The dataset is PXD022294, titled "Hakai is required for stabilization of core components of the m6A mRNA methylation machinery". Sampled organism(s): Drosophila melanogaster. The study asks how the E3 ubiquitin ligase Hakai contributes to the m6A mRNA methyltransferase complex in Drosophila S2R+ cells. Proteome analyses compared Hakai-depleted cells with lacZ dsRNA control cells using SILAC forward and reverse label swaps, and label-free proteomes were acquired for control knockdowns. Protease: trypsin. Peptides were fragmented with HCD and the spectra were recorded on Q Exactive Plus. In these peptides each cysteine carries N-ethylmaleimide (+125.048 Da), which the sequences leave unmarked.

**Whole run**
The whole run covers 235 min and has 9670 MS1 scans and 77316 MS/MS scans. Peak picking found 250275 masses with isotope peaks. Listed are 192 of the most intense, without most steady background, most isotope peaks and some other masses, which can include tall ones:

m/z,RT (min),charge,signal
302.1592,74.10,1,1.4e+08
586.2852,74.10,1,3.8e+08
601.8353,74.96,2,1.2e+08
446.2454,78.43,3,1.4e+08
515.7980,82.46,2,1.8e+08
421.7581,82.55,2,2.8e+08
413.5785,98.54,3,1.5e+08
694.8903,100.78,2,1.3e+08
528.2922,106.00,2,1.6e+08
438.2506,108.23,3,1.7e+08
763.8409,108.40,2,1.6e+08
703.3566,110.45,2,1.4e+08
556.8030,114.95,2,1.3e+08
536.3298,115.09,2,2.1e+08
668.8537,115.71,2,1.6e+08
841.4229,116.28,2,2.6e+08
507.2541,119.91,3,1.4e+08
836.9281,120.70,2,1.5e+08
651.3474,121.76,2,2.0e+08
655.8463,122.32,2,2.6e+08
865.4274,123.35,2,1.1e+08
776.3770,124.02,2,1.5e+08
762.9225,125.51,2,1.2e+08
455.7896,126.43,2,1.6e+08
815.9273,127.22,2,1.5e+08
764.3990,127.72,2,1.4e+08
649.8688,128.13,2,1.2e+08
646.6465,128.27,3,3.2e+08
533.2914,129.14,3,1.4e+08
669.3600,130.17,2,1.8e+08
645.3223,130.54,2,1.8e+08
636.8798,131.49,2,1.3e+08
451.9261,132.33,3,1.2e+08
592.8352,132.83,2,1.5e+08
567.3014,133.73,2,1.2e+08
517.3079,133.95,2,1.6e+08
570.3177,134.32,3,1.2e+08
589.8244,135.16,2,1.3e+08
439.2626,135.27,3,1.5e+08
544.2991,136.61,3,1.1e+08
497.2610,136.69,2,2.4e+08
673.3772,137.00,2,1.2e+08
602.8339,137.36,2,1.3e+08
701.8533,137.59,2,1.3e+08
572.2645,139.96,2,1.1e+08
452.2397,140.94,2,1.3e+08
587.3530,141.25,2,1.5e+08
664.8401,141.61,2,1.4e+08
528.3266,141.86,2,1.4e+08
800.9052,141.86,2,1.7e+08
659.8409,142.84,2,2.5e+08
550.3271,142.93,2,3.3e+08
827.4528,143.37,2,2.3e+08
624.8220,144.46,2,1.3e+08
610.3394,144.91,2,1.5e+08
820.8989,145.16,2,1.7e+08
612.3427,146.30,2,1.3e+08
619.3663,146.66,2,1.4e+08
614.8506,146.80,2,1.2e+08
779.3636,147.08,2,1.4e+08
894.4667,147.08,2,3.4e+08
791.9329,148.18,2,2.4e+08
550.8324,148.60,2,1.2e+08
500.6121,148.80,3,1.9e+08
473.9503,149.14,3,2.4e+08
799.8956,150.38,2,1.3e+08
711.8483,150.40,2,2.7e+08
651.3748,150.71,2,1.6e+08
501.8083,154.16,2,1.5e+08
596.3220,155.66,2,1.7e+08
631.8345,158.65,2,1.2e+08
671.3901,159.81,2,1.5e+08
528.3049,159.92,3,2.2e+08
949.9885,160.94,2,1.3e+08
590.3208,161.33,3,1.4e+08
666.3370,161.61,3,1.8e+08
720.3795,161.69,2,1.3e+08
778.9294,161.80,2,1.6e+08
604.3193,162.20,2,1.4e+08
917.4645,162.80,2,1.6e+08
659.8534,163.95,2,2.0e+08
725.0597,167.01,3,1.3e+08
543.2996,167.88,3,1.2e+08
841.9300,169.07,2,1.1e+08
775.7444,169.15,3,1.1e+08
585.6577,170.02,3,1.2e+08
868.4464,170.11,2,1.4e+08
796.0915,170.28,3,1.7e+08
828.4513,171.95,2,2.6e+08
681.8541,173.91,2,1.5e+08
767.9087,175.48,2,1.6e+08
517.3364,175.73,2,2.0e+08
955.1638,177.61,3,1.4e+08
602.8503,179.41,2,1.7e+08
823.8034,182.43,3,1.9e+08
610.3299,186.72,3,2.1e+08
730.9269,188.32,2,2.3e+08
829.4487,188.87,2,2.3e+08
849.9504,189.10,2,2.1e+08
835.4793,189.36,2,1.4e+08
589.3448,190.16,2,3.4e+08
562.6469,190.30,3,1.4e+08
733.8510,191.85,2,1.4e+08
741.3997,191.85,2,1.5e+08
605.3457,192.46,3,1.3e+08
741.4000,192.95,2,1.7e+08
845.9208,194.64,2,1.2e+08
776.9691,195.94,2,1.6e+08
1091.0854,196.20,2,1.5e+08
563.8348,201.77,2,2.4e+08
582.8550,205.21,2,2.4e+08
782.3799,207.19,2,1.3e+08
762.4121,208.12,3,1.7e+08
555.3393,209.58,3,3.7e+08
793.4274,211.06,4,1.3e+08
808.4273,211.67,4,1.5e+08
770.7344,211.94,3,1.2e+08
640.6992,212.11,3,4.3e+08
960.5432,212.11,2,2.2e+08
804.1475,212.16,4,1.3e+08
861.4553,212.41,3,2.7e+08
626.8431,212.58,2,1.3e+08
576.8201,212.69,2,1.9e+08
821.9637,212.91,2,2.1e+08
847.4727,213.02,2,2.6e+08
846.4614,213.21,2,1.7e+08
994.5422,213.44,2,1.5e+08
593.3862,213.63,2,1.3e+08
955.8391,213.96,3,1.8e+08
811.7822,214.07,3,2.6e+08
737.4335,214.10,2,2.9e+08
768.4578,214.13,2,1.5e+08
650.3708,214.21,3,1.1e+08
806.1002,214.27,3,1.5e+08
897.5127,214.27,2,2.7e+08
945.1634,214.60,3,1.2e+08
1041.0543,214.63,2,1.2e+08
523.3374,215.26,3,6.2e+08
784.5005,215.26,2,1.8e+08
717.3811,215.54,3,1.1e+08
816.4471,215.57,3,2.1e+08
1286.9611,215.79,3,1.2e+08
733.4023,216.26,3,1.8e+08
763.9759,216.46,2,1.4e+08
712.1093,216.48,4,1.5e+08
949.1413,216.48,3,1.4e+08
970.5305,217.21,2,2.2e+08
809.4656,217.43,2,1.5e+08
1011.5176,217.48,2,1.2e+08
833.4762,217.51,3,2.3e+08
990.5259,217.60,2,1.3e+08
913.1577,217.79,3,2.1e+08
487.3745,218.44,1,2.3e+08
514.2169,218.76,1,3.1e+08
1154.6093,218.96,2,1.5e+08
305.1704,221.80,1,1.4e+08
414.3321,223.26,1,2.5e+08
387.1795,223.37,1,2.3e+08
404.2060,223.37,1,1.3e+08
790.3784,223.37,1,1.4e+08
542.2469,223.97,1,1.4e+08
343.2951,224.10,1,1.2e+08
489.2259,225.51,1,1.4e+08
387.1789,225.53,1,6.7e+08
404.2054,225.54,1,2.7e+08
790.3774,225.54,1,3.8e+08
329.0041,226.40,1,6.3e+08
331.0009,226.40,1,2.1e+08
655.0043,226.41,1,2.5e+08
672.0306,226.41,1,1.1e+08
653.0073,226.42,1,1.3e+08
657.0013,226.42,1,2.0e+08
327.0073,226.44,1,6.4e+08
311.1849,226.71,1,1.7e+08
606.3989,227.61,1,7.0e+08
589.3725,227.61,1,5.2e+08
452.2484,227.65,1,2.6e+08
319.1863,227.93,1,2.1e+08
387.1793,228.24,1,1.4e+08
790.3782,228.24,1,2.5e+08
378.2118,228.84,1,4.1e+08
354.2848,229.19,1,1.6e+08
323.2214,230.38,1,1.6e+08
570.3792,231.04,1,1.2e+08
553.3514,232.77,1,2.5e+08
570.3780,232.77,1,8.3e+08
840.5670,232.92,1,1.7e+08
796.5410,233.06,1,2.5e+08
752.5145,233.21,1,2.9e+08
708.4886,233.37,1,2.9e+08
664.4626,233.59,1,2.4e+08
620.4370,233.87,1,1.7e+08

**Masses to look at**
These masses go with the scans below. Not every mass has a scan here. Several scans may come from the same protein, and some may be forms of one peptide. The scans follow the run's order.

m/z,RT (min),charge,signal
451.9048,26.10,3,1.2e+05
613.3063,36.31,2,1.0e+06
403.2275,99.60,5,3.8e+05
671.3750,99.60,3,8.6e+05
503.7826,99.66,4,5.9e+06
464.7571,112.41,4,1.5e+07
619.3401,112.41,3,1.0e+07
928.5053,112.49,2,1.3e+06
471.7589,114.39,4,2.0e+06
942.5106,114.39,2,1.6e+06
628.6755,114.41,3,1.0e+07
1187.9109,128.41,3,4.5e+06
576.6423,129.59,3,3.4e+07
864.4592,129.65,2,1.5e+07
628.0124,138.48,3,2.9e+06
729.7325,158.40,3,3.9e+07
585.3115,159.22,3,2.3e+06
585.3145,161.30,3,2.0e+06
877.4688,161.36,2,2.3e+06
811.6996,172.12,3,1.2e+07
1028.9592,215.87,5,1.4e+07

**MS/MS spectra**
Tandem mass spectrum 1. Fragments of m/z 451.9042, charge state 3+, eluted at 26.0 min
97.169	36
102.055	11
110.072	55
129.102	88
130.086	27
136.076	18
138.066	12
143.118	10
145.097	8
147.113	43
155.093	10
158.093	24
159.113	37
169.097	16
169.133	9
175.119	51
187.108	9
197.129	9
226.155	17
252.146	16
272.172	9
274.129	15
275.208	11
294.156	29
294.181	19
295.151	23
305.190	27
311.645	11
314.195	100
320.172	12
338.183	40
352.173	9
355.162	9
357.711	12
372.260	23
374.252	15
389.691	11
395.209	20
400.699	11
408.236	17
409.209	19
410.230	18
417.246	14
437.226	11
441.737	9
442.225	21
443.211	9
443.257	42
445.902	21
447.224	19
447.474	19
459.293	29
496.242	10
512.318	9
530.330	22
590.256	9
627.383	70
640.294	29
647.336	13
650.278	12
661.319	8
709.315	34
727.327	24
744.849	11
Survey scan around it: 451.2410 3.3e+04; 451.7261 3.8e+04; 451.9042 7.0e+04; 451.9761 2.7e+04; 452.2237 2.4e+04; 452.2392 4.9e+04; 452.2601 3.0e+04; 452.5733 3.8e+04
Matched peaks: 314.195 y6 2+; 129.102 y1-H2O; 627.383 y6; 147.113 y1; 709.315 b8-H2O; 640.294 b7; 459.293 y4; 305.190 y6-H2O 2+; 130.086 y1-NH3; 727.327 b8; 372.260 y3; 530.330 y5; 445.902 precursor-H2O 3+; 409.209 b4; 294.181 b3; 357.711 y7 2+; 275.208 y2; 496.242 b5; 512.318 y5-H2O
Suggested sequence: PPVDSSGSPASPKK (firm)

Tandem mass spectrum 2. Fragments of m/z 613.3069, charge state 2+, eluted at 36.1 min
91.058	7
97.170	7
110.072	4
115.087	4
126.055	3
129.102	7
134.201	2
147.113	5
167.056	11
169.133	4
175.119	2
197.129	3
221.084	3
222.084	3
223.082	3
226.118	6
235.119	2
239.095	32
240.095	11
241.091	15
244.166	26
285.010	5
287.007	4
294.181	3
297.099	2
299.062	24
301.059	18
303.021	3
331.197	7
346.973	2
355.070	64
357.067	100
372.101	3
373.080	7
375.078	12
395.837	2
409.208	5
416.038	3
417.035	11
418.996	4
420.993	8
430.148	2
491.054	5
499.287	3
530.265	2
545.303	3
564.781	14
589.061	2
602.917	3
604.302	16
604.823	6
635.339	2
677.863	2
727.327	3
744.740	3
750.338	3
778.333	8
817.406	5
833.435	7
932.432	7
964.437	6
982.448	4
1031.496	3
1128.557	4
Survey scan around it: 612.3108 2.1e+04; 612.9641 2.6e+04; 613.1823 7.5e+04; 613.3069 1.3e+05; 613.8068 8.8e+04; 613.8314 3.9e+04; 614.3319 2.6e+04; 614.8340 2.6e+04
Relative to scan 1, this peptide measures about 128.09 Da lighter. The peaks in common include that scan's b3, b4, b8 and y1. Shifted by that mass: that scan's y3 to 244.166 (y2 here), y4 to 331.197 (y3 here), y6 to 499.287 (y5 here).
Matched peaks: 244.166 y2; 604.302 precursor-H2O 2+; 564.781 y12 2+; 129.102 y1-H2O; 932.432 y10; 331.197 y3; 964.437 b11-H2O; 817.406 y9; 409.208 b4; 147.113 y1; 982.448 b11; 1128.557 y12; 499.287 y5; 1031.496 y11; 294.181 b3; 727.327 b8
Suggested sequence: PPVDSSGSPASPK (firm)

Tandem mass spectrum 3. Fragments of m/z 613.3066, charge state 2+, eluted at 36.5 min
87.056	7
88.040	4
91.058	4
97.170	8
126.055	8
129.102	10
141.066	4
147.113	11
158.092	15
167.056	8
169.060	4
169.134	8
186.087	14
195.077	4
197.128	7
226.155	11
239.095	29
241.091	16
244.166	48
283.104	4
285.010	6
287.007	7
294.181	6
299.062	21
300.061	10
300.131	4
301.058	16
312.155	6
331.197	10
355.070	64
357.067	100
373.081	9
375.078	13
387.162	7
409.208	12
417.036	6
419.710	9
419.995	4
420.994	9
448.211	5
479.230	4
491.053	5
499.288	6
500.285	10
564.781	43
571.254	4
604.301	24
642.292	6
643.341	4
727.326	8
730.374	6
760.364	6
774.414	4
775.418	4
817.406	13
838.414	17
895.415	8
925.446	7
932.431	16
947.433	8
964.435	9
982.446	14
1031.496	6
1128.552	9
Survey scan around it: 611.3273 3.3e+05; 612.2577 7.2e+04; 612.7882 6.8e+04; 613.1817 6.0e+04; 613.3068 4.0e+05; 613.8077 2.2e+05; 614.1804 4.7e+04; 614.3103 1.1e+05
Same precursor as scan 2 and at about the same time. The peaks in common include that scan's y2, y3, y5, y9, y10, y11, y12 and y12 2+.
Matched peaks: 244.166 y2; 564.781 y12 2+; 604.301 precursor-H2O 2+; 932.431 y10; 982.446 b11; 817.406 y9; 409.208 b4; 147.113 y1; 226.155 y2-H2O; 331.197 y3; 129.102 y1-H2O; 964.435 b11-H2O; 1128.552 y12; 895.415 b10; 727.326 b8; 730.374 y8; 1031.496 y11; 499.288 y5; 294.181 b3; 312.155 int. PVD; 643.341 y7; 88.040 immonium D
Suggested sequence: PPVDSSGSPASPK (firm)

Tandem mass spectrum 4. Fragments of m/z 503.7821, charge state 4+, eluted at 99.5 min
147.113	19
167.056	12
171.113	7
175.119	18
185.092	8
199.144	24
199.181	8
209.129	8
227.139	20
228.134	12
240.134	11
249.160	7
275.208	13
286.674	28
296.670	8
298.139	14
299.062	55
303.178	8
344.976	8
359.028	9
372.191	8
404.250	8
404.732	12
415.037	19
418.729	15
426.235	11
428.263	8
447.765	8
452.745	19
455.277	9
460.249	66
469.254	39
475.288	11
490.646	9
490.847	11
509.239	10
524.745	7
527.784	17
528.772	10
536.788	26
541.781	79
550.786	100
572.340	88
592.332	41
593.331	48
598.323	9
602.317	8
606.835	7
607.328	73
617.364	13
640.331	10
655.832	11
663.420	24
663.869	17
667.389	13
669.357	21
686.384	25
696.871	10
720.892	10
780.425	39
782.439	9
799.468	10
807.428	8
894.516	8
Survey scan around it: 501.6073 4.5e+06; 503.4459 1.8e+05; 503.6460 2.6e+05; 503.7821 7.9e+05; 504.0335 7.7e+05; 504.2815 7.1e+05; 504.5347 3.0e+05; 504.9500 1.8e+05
Matched peaks: 550.786 b9 2+; 572.340 y5; 541.781 b9-H2O 2+; 607.328 b10 2+; 460.249 b8-H2O 2+; 592.332 b5; 469.254 b8 2+; 286.674 y5 2+; 686.384 y6; 669.357 y6-NH3; 147.113 y1; 663.869 b11 2+; 418.729 b7 2+; 298.139 int. PAE; 275.208 y2; 228.134 int. LN; 426.235 int. PAEK; 475.288 y4; 799.468 y7; 509.239 int. PFTY; 720.892 b12 2+; 598.323 b10-H2O 2+; 455.277 b4; 782.439 y7-NH3; 404.250 y3; 296.670 b5 2+; 171.113 int. VA
Suggested sequence: RVAQHPFTYILNPAEKK (firm)

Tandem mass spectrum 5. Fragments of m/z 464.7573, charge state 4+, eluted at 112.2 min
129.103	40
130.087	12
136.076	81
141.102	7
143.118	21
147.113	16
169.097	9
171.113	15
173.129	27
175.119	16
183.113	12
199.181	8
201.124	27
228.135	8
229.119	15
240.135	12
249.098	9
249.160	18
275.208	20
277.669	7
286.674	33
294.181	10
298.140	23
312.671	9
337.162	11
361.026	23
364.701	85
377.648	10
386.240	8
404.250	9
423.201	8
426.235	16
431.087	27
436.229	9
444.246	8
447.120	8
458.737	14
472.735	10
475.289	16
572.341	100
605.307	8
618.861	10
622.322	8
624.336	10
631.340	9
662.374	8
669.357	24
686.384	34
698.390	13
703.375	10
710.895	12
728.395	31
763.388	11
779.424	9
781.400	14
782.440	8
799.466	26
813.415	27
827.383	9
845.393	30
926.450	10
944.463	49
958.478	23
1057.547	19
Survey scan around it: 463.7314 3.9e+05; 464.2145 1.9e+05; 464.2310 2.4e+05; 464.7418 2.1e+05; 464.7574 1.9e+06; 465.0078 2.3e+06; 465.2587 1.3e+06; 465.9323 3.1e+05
Against scan 4, this peptide measures about 156.10 Da lighter. Recurring here: scan 4's y1, y2, y3, y4, y5, y5 2+, y6 and y7. Shifted by that mass, divided by the ion's charge: scan 4's b5 to 436.229 (b4 here), b9 2+ to 472.735 (b8 2+ here).
Matched peaks: 572.341 y5; 136.076 immonium Y; 944.463 b8; 129.103 y1-H2O; 686.384 y6; 286.674 y5 2+; 799.466 y7; 669.357 y6-NH3; 298.140 int. PAE; 143.118 a2; 275.208 y2; 1057.547 b9; 147.113 y1; 475.289 y4; 426.235 int. PAEK; 171.113 b2; 781.400 b7; 130.087 y1-NH3; 710.895 y12 2+; 337.162 int. AQH; 763.388 b7-H2O; 472.735 b8 2+; 926.450 b8-H2O; 779.424 y13 2+; 404.250 y3; 436.229 b4; 169.097 int. PA; 782.440 y7-NH3; 228.135 int. LN; 662.374 y11 2+; 622.322 int. PFTYI; 386.240 y3-H2O; 141.102 int. PA-CO; 277.669 y5-H2O 2+
Suggested sequence: VAQHPFTYILNPAEKK (firm)

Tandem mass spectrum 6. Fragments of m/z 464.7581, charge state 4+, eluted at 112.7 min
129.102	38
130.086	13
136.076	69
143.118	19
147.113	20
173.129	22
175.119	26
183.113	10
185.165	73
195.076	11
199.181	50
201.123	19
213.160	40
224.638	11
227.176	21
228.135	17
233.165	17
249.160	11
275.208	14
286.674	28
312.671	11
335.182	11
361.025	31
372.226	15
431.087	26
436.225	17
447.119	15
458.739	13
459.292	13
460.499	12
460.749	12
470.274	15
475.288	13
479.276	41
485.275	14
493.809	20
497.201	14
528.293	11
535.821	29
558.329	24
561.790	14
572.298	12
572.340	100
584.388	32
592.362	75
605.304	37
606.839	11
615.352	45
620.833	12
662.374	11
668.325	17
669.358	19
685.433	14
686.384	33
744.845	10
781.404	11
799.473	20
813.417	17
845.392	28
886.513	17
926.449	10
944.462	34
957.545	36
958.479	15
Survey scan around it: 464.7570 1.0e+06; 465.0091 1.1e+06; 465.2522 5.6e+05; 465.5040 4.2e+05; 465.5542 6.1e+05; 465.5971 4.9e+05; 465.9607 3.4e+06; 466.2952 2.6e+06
Same precursor as scan 5 and at about the same time. The peaks in common include that scan's y1, y2, y4, y5, y5 2+, y6, y7 and y11 2+.
Matched peaks: 572.340 y5; 136.076 immonium Y; 129.102 y1-H2O; 944.462 b8; 686.384 y6; 286.674 y5 2+; 147.113 y1; 799.473 y7; 143.118 a2; 669.358 y6-NH3; 275.208 y2; 130.086 y1-NH3; 475.288 y4; 460.749 precursor-NH3 4+ 13C; 460.499 precursor-NH3 4+; 335.182 y6-NH3 2+; 781.404 b7; 662.374 y11 2+; 926.449 b8-H2O
Suggested sequence: VAQHPFTYILNPAEKK (firm)

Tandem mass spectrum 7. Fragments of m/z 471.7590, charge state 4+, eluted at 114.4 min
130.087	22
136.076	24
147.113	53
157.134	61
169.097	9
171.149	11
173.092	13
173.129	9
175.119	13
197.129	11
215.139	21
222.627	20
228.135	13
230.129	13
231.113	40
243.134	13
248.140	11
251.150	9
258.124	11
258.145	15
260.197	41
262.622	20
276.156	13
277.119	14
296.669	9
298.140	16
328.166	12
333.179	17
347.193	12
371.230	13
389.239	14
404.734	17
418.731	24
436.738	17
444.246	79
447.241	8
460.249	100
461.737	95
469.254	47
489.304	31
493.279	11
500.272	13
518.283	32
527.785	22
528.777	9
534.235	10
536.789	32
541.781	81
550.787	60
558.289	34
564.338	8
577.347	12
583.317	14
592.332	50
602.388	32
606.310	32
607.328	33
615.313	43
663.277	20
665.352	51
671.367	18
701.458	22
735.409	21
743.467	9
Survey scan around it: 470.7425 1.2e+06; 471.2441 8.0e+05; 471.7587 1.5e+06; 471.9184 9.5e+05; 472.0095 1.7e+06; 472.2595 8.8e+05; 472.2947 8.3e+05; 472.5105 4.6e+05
Relative to scan 4, this peptide measures about 128.09 Da lighter. Recurring here: scan 4's b5, b5 2+, b7 2+, b8 2+, b9 2+, b10 2+ and y1. Moved by the same mass, divided by the ion's charge: scan 4's y3 to 276.156 (y2 here), y4 to 347.193 (y3 here), y5 to 444.246 (y4 here), y5 2+ to 222.627 (y4 2+ here), y6 to 558.289 (y5 here).
Matched peaks: 460.249 b8-H2O 2+; 541.781 b9-H2O 2+; 444.246 y4; 550.787 b9 2+; 147.113 y1; 592.332 b5; 469.254 b8 2+; 558.289 y5; 607.328 b10 2+; 136.076 immonium Y; 418.731 b7 2+; 130.087 y1-NH3; 735.409 int. PFTYIL; 222.627 y4 2+; 671.367 y6; 298.140 int. PAE; 258.145 y2-H2O; 276.156 y2; 228.135 int. LN; 347.193 y3; 169.097 int. PA; 296.669 b5 2+; 564.338 a5
Suggested sequence: RVAQHPFTYILNPAEK (firm)

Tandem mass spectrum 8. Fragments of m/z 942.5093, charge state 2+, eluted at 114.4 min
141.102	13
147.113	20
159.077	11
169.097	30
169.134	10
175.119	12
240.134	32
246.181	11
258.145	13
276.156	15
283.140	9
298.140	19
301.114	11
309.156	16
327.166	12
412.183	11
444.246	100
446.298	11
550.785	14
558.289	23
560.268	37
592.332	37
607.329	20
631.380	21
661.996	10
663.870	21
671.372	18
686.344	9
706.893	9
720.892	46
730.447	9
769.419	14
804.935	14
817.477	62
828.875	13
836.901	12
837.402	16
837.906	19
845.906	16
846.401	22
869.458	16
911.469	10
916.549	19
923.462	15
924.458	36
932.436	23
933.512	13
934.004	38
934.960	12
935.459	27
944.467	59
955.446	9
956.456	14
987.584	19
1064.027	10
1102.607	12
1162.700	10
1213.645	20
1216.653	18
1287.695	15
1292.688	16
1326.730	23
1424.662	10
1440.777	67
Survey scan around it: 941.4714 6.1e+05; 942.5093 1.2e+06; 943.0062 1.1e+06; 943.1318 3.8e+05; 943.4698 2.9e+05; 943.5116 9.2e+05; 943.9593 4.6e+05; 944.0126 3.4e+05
Same neutral mass as scan 7, in a different charge state and at about the same time. The peaks in common include scan 7's b5, b9 2+, b10 2+, y1, y2, y4, y5 and y6.
Matched peaks: 444.246 y4; 1440.777 b12; 720.892 b12 2+; 934.004 precursor-NH3 2+; 592.332 b5; 169.097 int. PA; 1326.730 b11; 558.289 y5; 663.870 b11 2+; 147.113 y1; 607.329 b10 2+; 1213.645 b10; 298.140 int. PAE; 671.372 y6; 869.458 b15 2+; 1292.688 y11; 276.156 y2; 804.935 b14 2+; 769.419 b13 2+; 550.785 b9 2+; 141.102 int. PA-CO; 933.512 precursor-H2O 2+; 258.145 y2-H2O; 412.183 int. NPAE; 283.140 int. NPA
Suggested sequence: RVAQHPFTYILNPAEK (firm)

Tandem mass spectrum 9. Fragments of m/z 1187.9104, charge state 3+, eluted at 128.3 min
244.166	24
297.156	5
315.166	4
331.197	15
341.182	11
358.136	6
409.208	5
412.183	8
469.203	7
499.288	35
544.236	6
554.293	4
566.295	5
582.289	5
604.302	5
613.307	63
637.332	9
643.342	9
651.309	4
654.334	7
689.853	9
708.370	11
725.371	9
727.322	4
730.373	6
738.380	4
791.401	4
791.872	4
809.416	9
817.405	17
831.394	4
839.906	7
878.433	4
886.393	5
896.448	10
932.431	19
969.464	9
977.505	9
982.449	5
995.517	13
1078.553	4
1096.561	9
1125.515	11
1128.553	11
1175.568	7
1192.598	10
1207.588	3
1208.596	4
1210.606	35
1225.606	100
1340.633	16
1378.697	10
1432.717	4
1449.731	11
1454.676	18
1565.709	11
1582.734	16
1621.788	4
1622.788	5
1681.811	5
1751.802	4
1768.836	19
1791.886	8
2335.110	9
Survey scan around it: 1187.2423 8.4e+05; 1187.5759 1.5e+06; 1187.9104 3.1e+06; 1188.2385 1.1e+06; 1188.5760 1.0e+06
Matched peaks: 1225.606 y13; 613.307 y13 2+; 499.288 y5; 1210.606 b13; 244.166 y2; 1768.836 y18; 932.431 y10; 1454.676 y15; 817.405 y9; 1340.633 y14; 1582.734 y16; 331.197 y3; 995.517 b11; 1565.709 y16-NH3; 1128.553 y12; 1449.731 b16; 341.182 b4; 708.370 b8; 1192.598 b13-H2O; 1378.697 b15; 896.448 b10; 643.342 y7; 2335.110 b25; 1096.561 b12; 637.332 b7; 977.505 b11-H2O; 809.416 b9; 412.183 int. PAAGD; 1791.886 b20; 469.203 int. PAAGDG; 1175.568 y25 2+; 358.136 int. QND; 730.373 y8; 1622.788 b18 13C; 1681.811 y17; 566.295 b6; 297.156 int. PQA; 409.208 y9 2+; 604.302 y13-H2O 2+; 1621.788 b18; 1078.553 b12-H2O; 791.872 y16 2+; 1751.802 y18-NH3; 1208.596 y13-H2O 13C; 1432.717 b16-NH3; 791.401 b9-H2O; 315.166 int. VTN; 878.433 b10-H2O; 1207.588 y13-H2O
Suggested sequence: APATPQAATSVTNPAAGDGISVQNDPPVDSSGSPASPK selected as M+2 (firm)

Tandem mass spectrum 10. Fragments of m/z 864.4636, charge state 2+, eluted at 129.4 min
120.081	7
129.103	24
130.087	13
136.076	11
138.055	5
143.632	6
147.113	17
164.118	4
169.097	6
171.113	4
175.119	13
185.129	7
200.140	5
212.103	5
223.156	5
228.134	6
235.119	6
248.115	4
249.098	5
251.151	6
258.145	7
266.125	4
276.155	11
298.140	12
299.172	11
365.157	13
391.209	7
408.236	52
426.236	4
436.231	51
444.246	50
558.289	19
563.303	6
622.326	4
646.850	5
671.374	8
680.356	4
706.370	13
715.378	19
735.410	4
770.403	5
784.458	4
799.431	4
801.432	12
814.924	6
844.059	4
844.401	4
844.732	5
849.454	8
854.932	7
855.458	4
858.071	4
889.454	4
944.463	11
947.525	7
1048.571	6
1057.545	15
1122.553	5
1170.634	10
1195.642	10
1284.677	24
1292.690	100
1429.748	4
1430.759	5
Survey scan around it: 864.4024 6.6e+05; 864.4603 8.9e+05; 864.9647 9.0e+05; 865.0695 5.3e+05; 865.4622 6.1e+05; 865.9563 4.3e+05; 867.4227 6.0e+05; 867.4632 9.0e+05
Against scan 5, the neutral mass is about 128.09 Da lighter. Recurring here: scan 5's b2, b4, b8, b9 and y1. Shifted by that mass, divided by the ion's charge: scan 5's y3 to 276.155 (y2 here), y5 to 444.246 (y4 here), y6 to 558.289 (y5 here), y7 to 671.374 (y6 here), y12 2+ to 646.850 (y11 2+ here).
Matched peaks: 1292.690 y11; 408.236 a4; 436.231 b4; 444.246 y4; 129.103 y1-H2O; 1284.677 b11; 715.378 y12 2+; 558.289 y5; 147.113 y1; 1057.545 b9; 130.087 y1-NH3; 706.370 y12-H2O 2+; 298.140 int. PAE; 944.463 b8; 276.155 y2; 299.172 b3; 136.076 immonium Y; 1170.634 b10; 1195.642 y10; 671.374 y6; 947.525 y8; 120.081 immonium F; 258.145 y2-H2O; 814.924 y14 2+; 1048.571 y9; 235.119 int. HP; 228.134 int. LN; 169.097 int. PA; 770.403 y13-H2O 2+; 646.850 y11 2+; 200.140 int. LN-CO; 1430.759 y12 13C; 212.103 int. NP; 622.326 int. PFTYI; 1429.748 y12; 784.458 y7; 171.113 b2; 735.410 int. PFTYIL; 680.356 b6; 855.458 precursor-H2O 2+; 426.236 y4-H2O; 266.125 int. QH
Suggested sequence: VAQHPFTYILNPAEK (firm)

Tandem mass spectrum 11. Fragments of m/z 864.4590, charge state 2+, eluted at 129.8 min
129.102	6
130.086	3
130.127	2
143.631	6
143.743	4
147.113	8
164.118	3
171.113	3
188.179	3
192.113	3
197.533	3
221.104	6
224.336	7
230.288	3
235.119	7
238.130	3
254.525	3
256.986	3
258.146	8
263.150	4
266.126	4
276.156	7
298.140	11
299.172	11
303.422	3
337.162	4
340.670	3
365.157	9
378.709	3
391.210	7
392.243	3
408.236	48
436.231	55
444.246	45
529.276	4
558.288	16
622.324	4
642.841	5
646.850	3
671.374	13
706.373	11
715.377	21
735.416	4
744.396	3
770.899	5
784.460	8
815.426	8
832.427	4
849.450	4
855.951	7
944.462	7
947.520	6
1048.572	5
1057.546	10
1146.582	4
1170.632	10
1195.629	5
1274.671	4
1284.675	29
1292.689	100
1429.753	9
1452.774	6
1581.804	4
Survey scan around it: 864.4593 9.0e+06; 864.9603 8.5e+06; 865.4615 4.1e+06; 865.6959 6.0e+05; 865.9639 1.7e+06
The same precursor as scan 10 and at about the same time. Recurring here: scan 10's y7, y8, y9, y10, y11, y11 2+, y12 and y12 2+.
Matched peaks: 1292.689 y11; 436.231 b4; 408.236 a4; 444.246 y4; 1284.675 b11; 715.377 y12 2+; 558.288 y5; 671.374 y6; 299.172 b3; 298.140 int. PAE; 706.373 y12-H2O 2+; 1170.632 b10; 1057.546 b9; 1429.753 y12; 258.146 y2-H2O; 147.113 y1; 784.460 y7; 944.462 b8; 855.951 precursor-NH3 2+; 235.119 int. HP; 276.156 y2; 1452.774 b13; 129.102 y1-H2O; 947.520 y8; 1195.629 y10; 642.841 b11 2+; 770.899 y13-NH3 2+; 1048.572 y9; 529.276 b9 2+; 622.324 int. PFTYI; 1581.804 b14; 1274.671 y11-H2O; 266.126 int. QH; 337.162 int. AQH; 130.086 y1-NH3; 171.113 b2; 646.850 y11 2+; 238.130 int. QH-CO
Suggested sequence: VAQHPFTYILNPAEK (firm)

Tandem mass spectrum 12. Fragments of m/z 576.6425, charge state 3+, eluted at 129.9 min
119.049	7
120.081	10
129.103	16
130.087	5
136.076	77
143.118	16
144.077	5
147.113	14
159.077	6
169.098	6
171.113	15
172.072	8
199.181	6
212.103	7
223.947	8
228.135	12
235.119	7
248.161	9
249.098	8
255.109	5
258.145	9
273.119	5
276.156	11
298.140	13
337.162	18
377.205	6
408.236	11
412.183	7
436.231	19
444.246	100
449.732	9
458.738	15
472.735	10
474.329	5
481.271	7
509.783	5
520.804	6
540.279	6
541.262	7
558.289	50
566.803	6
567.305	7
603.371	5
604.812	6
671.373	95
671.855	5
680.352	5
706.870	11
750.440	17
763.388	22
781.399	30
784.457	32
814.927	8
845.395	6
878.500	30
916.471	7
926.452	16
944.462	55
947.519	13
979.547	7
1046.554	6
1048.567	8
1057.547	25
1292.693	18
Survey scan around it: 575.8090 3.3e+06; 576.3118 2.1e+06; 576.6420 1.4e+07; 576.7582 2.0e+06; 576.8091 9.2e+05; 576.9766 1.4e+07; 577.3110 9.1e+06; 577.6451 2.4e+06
The same neutral mass as scan 11, at another charge and at about the same time. Shared peaks include that scan's y2, y4, y5, y6, y7, y8, y9 and y11.
Matched peaks: 444.246 y4; 671.373 y6; 136.076 immonium Y; 944.462 b8; 558.289 y5; 784.457 y7; 781.399 b7; 1057.547 b9; 763.388 b7-H2O; 436.231 b4; 1292.693 y11; 337.162 int. AQH; 143.118 a2; 129.103 y1-H2O; 926.452 b8-H2O; 171.113 b2; 147.113 y1; 947.519 y8; 298.140 int. PAE; 228.135 int. LN; 408.236 a4; 276.156 y2; 706.870 y12-NH3 2+; 472.735 b8 2+; 120.081 immonium F; 258.145 y2-H2O; 1048.567 y9; 814.927 y14 2+; 412.183 int. NPAE; 212.103 int. NP; 541.262 y5-NH3; 235.119 int. HP; 916.471 a8; 169.098 int. PA; 540.279 y5-H2O; 130.087 y1-NH3; 680.352 b6
Suggested sequence: VAQHPFTYILNPAEK (firm)

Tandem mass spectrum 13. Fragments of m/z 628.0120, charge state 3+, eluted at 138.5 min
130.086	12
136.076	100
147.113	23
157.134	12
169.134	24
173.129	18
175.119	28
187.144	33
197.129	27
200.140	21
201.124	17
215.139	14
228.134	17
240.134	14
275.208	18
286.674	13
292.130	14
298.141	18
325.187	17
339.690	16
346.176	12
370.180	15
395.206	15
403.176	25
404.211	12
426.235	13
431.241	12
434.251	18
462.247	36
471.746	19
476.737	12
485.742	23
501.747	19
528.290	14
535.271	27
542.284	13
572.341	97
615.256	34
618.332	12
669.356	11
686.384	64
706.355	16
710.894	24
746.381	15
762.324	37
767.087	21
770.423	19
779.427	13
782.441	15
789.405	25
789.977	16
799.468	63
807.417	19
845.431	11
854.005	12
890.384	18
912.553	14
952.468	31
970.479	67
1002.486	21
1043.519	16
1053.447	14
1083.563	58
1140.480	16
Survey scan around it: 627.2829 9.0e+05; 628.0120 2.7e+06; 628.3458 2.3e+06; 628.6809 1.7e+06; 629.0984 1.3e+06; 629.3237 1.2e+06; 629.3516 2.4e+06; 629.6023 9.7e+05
Relative to scan 6, this peptide measures about 26.01 Da heavier. The peaks in common include that scan's y1, y2, y5, y5 2+, y6 and y7. Moved by the same mass: scan 6's b7 to 807.417, b8 to 970.479.
Matched peaks: 136.076 immonium Y; 572.341 y5; 970.479 b8; 686.384 y6; 799.468 y7; 1083.563 b9; 462.247 b4; 952.468 b8-H2O; 197.129 b2; 789.405 b7-H2O; 710.894 y12 2+; 169.134 a2; 485.742 b8 2+; 147.113 y1; 200.140 int. LN-CO; 807.417 b7; 770.423 y13-H2O 2+; 434.251 a4; 275.208 y2; 298.141 int. PAE; 325.187 b3; 228.134 int. LN; 782.441 y7-NH3; 395.206 b7-H2O 2+; 912.553 y8; 779.427 y13 2+; 426.235 int. PAEK; 286.674 y5 2+; 542.284 b9 2+; 476.737 b8-H2O 2+; 404.211 b7 2+; 130.086 y1-NH3; 346.176 int. PFT; 669.356 y6-NH3
Suggested sequence: (+26)-VAQHPFTYILNPAEKK (good)

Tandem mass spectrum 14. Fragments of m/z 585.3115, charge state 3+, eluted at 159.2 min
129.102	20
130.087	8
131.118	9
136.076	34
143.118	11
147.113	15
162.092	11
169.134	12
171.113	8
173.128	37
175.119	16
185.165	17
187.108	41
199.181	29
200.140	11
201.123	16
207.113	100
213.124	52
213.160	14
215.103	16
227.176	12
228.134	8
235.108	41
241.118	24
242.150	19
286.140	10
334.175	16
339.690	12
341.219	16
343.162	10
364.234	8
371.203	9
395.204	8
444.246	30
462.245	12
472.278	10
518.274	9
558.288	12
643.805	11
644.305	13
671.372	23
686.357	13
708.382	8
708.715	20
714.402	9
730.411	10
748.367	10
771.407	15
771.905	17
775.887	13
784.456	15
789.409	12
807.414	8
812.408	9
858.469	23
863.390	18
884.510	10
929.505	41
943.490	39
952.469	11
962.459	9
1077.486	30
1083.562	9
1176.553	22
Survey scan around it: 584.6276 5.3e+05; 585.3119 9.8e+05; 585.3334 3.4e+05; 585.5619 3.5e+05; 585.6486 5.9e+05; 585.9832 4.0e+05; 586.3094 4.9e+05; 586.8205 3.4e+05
Matched peaks: 929.505 y8-H2O; 136.076 immonium Y; 444.246 y4; 671.372 y6; 129.102 y1-H2O; 341.219 int. ILN; 784.456 y7; 147.113 y1; 558.288 y5; 462.245 b4; 789.409 b7-H2O; 169.134 a2; 952.469 b8-H2O; 1083.562 b9; 395.204 b7-H2O 2+; 130.087 y1-NH3; 807.414 b7
Suggested sequence: (+26)-VAQHPFTYILNPAEK (tentative)

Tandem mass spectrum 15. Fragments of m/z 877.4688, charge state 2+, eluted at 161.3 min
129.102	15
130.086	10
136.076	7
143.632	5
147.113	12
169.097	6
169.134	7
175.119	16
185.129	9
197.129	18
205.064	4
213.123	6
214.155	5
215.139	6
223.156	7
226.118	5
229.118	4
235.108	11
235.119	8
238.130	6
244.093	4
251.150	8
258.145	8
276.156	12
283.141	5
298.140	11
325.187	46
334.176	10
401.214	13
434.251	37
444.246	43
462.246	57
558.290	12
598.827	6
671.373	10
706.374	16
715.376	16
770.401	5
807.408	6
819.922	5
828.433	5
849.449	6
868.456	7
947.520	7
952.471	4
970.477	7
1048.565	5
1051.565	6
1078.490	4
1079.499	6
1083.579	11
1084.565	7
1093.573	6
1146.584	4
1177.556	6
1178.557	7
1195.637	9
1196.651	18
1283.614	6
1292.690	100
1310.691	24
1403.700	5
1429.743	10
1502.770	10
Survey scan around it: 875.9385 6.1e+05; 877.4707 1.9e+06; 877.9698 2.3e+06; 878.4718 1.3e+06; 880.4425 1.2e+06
Relative to scan 10, the neutral mass is about 26.01 Da heavier. Recurring here: that scan's y5, y6, y8, y9, y10, y11, y12 and y12 2+. Moved by the same mass: scan 10's b2 to 197.129, b3 to 325.187, b4 to 462.246, b6 to 706.374, b8 to 970.477.
Matched peaks: 1292.690 y11; 462.246 b4; 325.187 b3; 444.246 y4; 434.251 a4; 1310.691 b11; 1196.651 b10; 197.129 b2; 706.374 b6; 715.376 y12 2+; 129.102 y1-H2O; 147.113 y1; 276.156 y2; 558.290 y5; 298.140 int. PAE; 1429.743 y12; 671.373 y6; 130.086 y1-NH3; 1195.637 y10; 258.145 y2-H2O; 235.119 int. HP; 947.520 y8; 970.477 b8; 868.456 precursor-H2O 2+; 169.134 a2; 136.076 immonium Y; 598.827 b10 2+; 169.097 int. PA; 807.408 b7; 770.401 y13-H2O 2+; 283.141 int. NPA; 1048.565 y9; 952.471 b8-H2O
Suggested sequence: (+26)-VAQHPFTYILNPAEK (good)

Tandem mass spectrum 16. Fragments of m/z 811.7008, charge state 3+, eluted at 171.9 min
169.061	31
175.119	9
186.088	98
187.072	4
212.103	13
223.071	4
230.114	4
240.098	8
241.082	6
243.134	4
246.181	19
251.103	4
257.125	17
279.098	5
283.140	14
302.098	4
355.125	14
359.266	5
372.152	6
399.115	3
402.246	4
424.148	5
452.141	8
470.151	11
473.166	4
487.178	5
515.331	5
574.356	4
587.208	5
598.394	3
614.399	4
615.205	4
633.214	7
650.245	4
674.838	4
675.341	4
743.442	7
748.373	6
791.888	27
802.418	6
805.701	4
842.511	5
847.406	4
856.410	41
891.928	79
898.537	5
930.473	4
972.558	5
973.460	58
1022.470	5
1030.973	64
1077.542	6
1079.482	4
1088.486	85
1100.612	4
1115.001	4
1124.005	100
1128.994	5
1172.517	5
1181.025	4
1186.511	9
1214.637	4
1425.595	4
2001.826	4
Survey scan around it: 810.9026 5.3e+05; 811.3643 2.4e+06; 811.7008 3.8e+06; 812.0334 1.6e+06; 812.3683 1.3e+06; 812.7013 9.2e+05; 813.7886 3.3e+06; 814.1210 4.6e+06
Matched peaks: 1124.005 y18 2+; 186.088 b2; 1088.486 y17 2+; 891.928 y14 2+; 1030.973 y16 2+; 973.460 y15 2+; 856.410 y13 2+; 169.061 b2-NH3; 791.888 y12 2+; 246.181 y2; 257.125 b3; 355.125 b4-NH3; 470.151 b5-NH3; 240.098 b3-NH3; 633.214 b6-NH3; 802.418 y6; 1077.542 y8; 748.373 y11 2+; 372.152 b4; 359.266 y3; 1172.517 y19-NH3 2+; 487.178 b5; 279.098 int. DY; 847.406 y13-H2O 2+; 302.098 int. ADD; 930.473 y7; 675.341 y10 2+ 13C; 1115.001 y18-H2O 2+; 650.245 b6; 674.838 y10 2+; 1079.482 y17-H2O 2+; 574.356 y5; 187.072 int. AD; 1181.025 y19 2+; 251.103 int. DY-CO
Suggested sequence: ANADDYAESFRDFQCSQIVK selected as M+1 (firm)

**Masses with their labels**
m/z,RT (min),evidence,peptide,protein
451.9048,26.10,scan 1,PPVDSSGSPASPKK,TppII
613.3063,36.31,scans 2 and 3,PPVDSSGSPASPK,TppII
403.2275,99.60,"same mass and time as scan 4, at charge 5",RVAQHPFTYILNPAEKK,TppII
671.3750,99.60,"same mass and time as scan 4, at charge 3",RVAQHPFTYILNPAEKK,TppII
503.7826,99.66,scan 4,RVAQHPFTYILNPAEKK,TppII
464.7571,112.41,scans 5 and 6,VAQHPFTYILNPAEKK,TppII
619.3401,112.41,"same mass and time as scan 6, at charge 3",VAQHPFTYILNPAEKK,TppII
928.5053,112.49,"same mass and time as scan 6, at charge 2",VAQHPFTYILNPAEKK,TppII
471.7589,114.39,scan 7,RVAQHPFTYILNPAEK,TppII
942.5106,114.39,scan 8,RVAQHPFTYILNPAEK,TppII
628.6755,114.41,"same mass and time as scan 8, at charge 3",RVAQHPFTYILNPAEK,TppII
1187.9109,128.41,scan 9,APATPQAATSVTNPAAGDGISVQNDPPVDSSGSPASPK selected as M+2,TppII
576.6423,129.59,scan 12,VAQHPFTYILNPAEK,TppII
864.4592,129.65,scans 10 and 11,VAQHPFTYILNPAEK,TppII
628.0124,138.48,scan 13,(+26)-VAQHPFTYILNPAEKK,TppII
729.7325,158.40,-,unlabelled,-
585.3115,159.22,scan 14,(+26)-VAQHPFTYILNPAEK (only a guess),"TppII, if the peptide is right"
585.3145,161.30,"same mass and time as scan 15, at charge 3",(+26)-VAQHPFTYILNPAEK,TppII
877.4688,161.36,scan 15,(+26)-VAQHPFTYILNPAEK,TppII
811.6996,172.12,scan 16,ANADDYAESFRDFQCSQIVK selected as M+1,TppII
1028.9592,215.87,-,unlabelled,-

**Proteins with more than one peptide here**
- Scans 1, 2, 3, 4, 5, 6, 7, 8, 9, 10, 11, 12, 13, 15 and 16: 8 peptides of Tripeptidyl-peptidase 2 (TppII, Q9V6K1). These scans cover residues 1099-1115, 1147-1185 and 1188-1207 of its 1441 residues. Scan 14 may belong here too.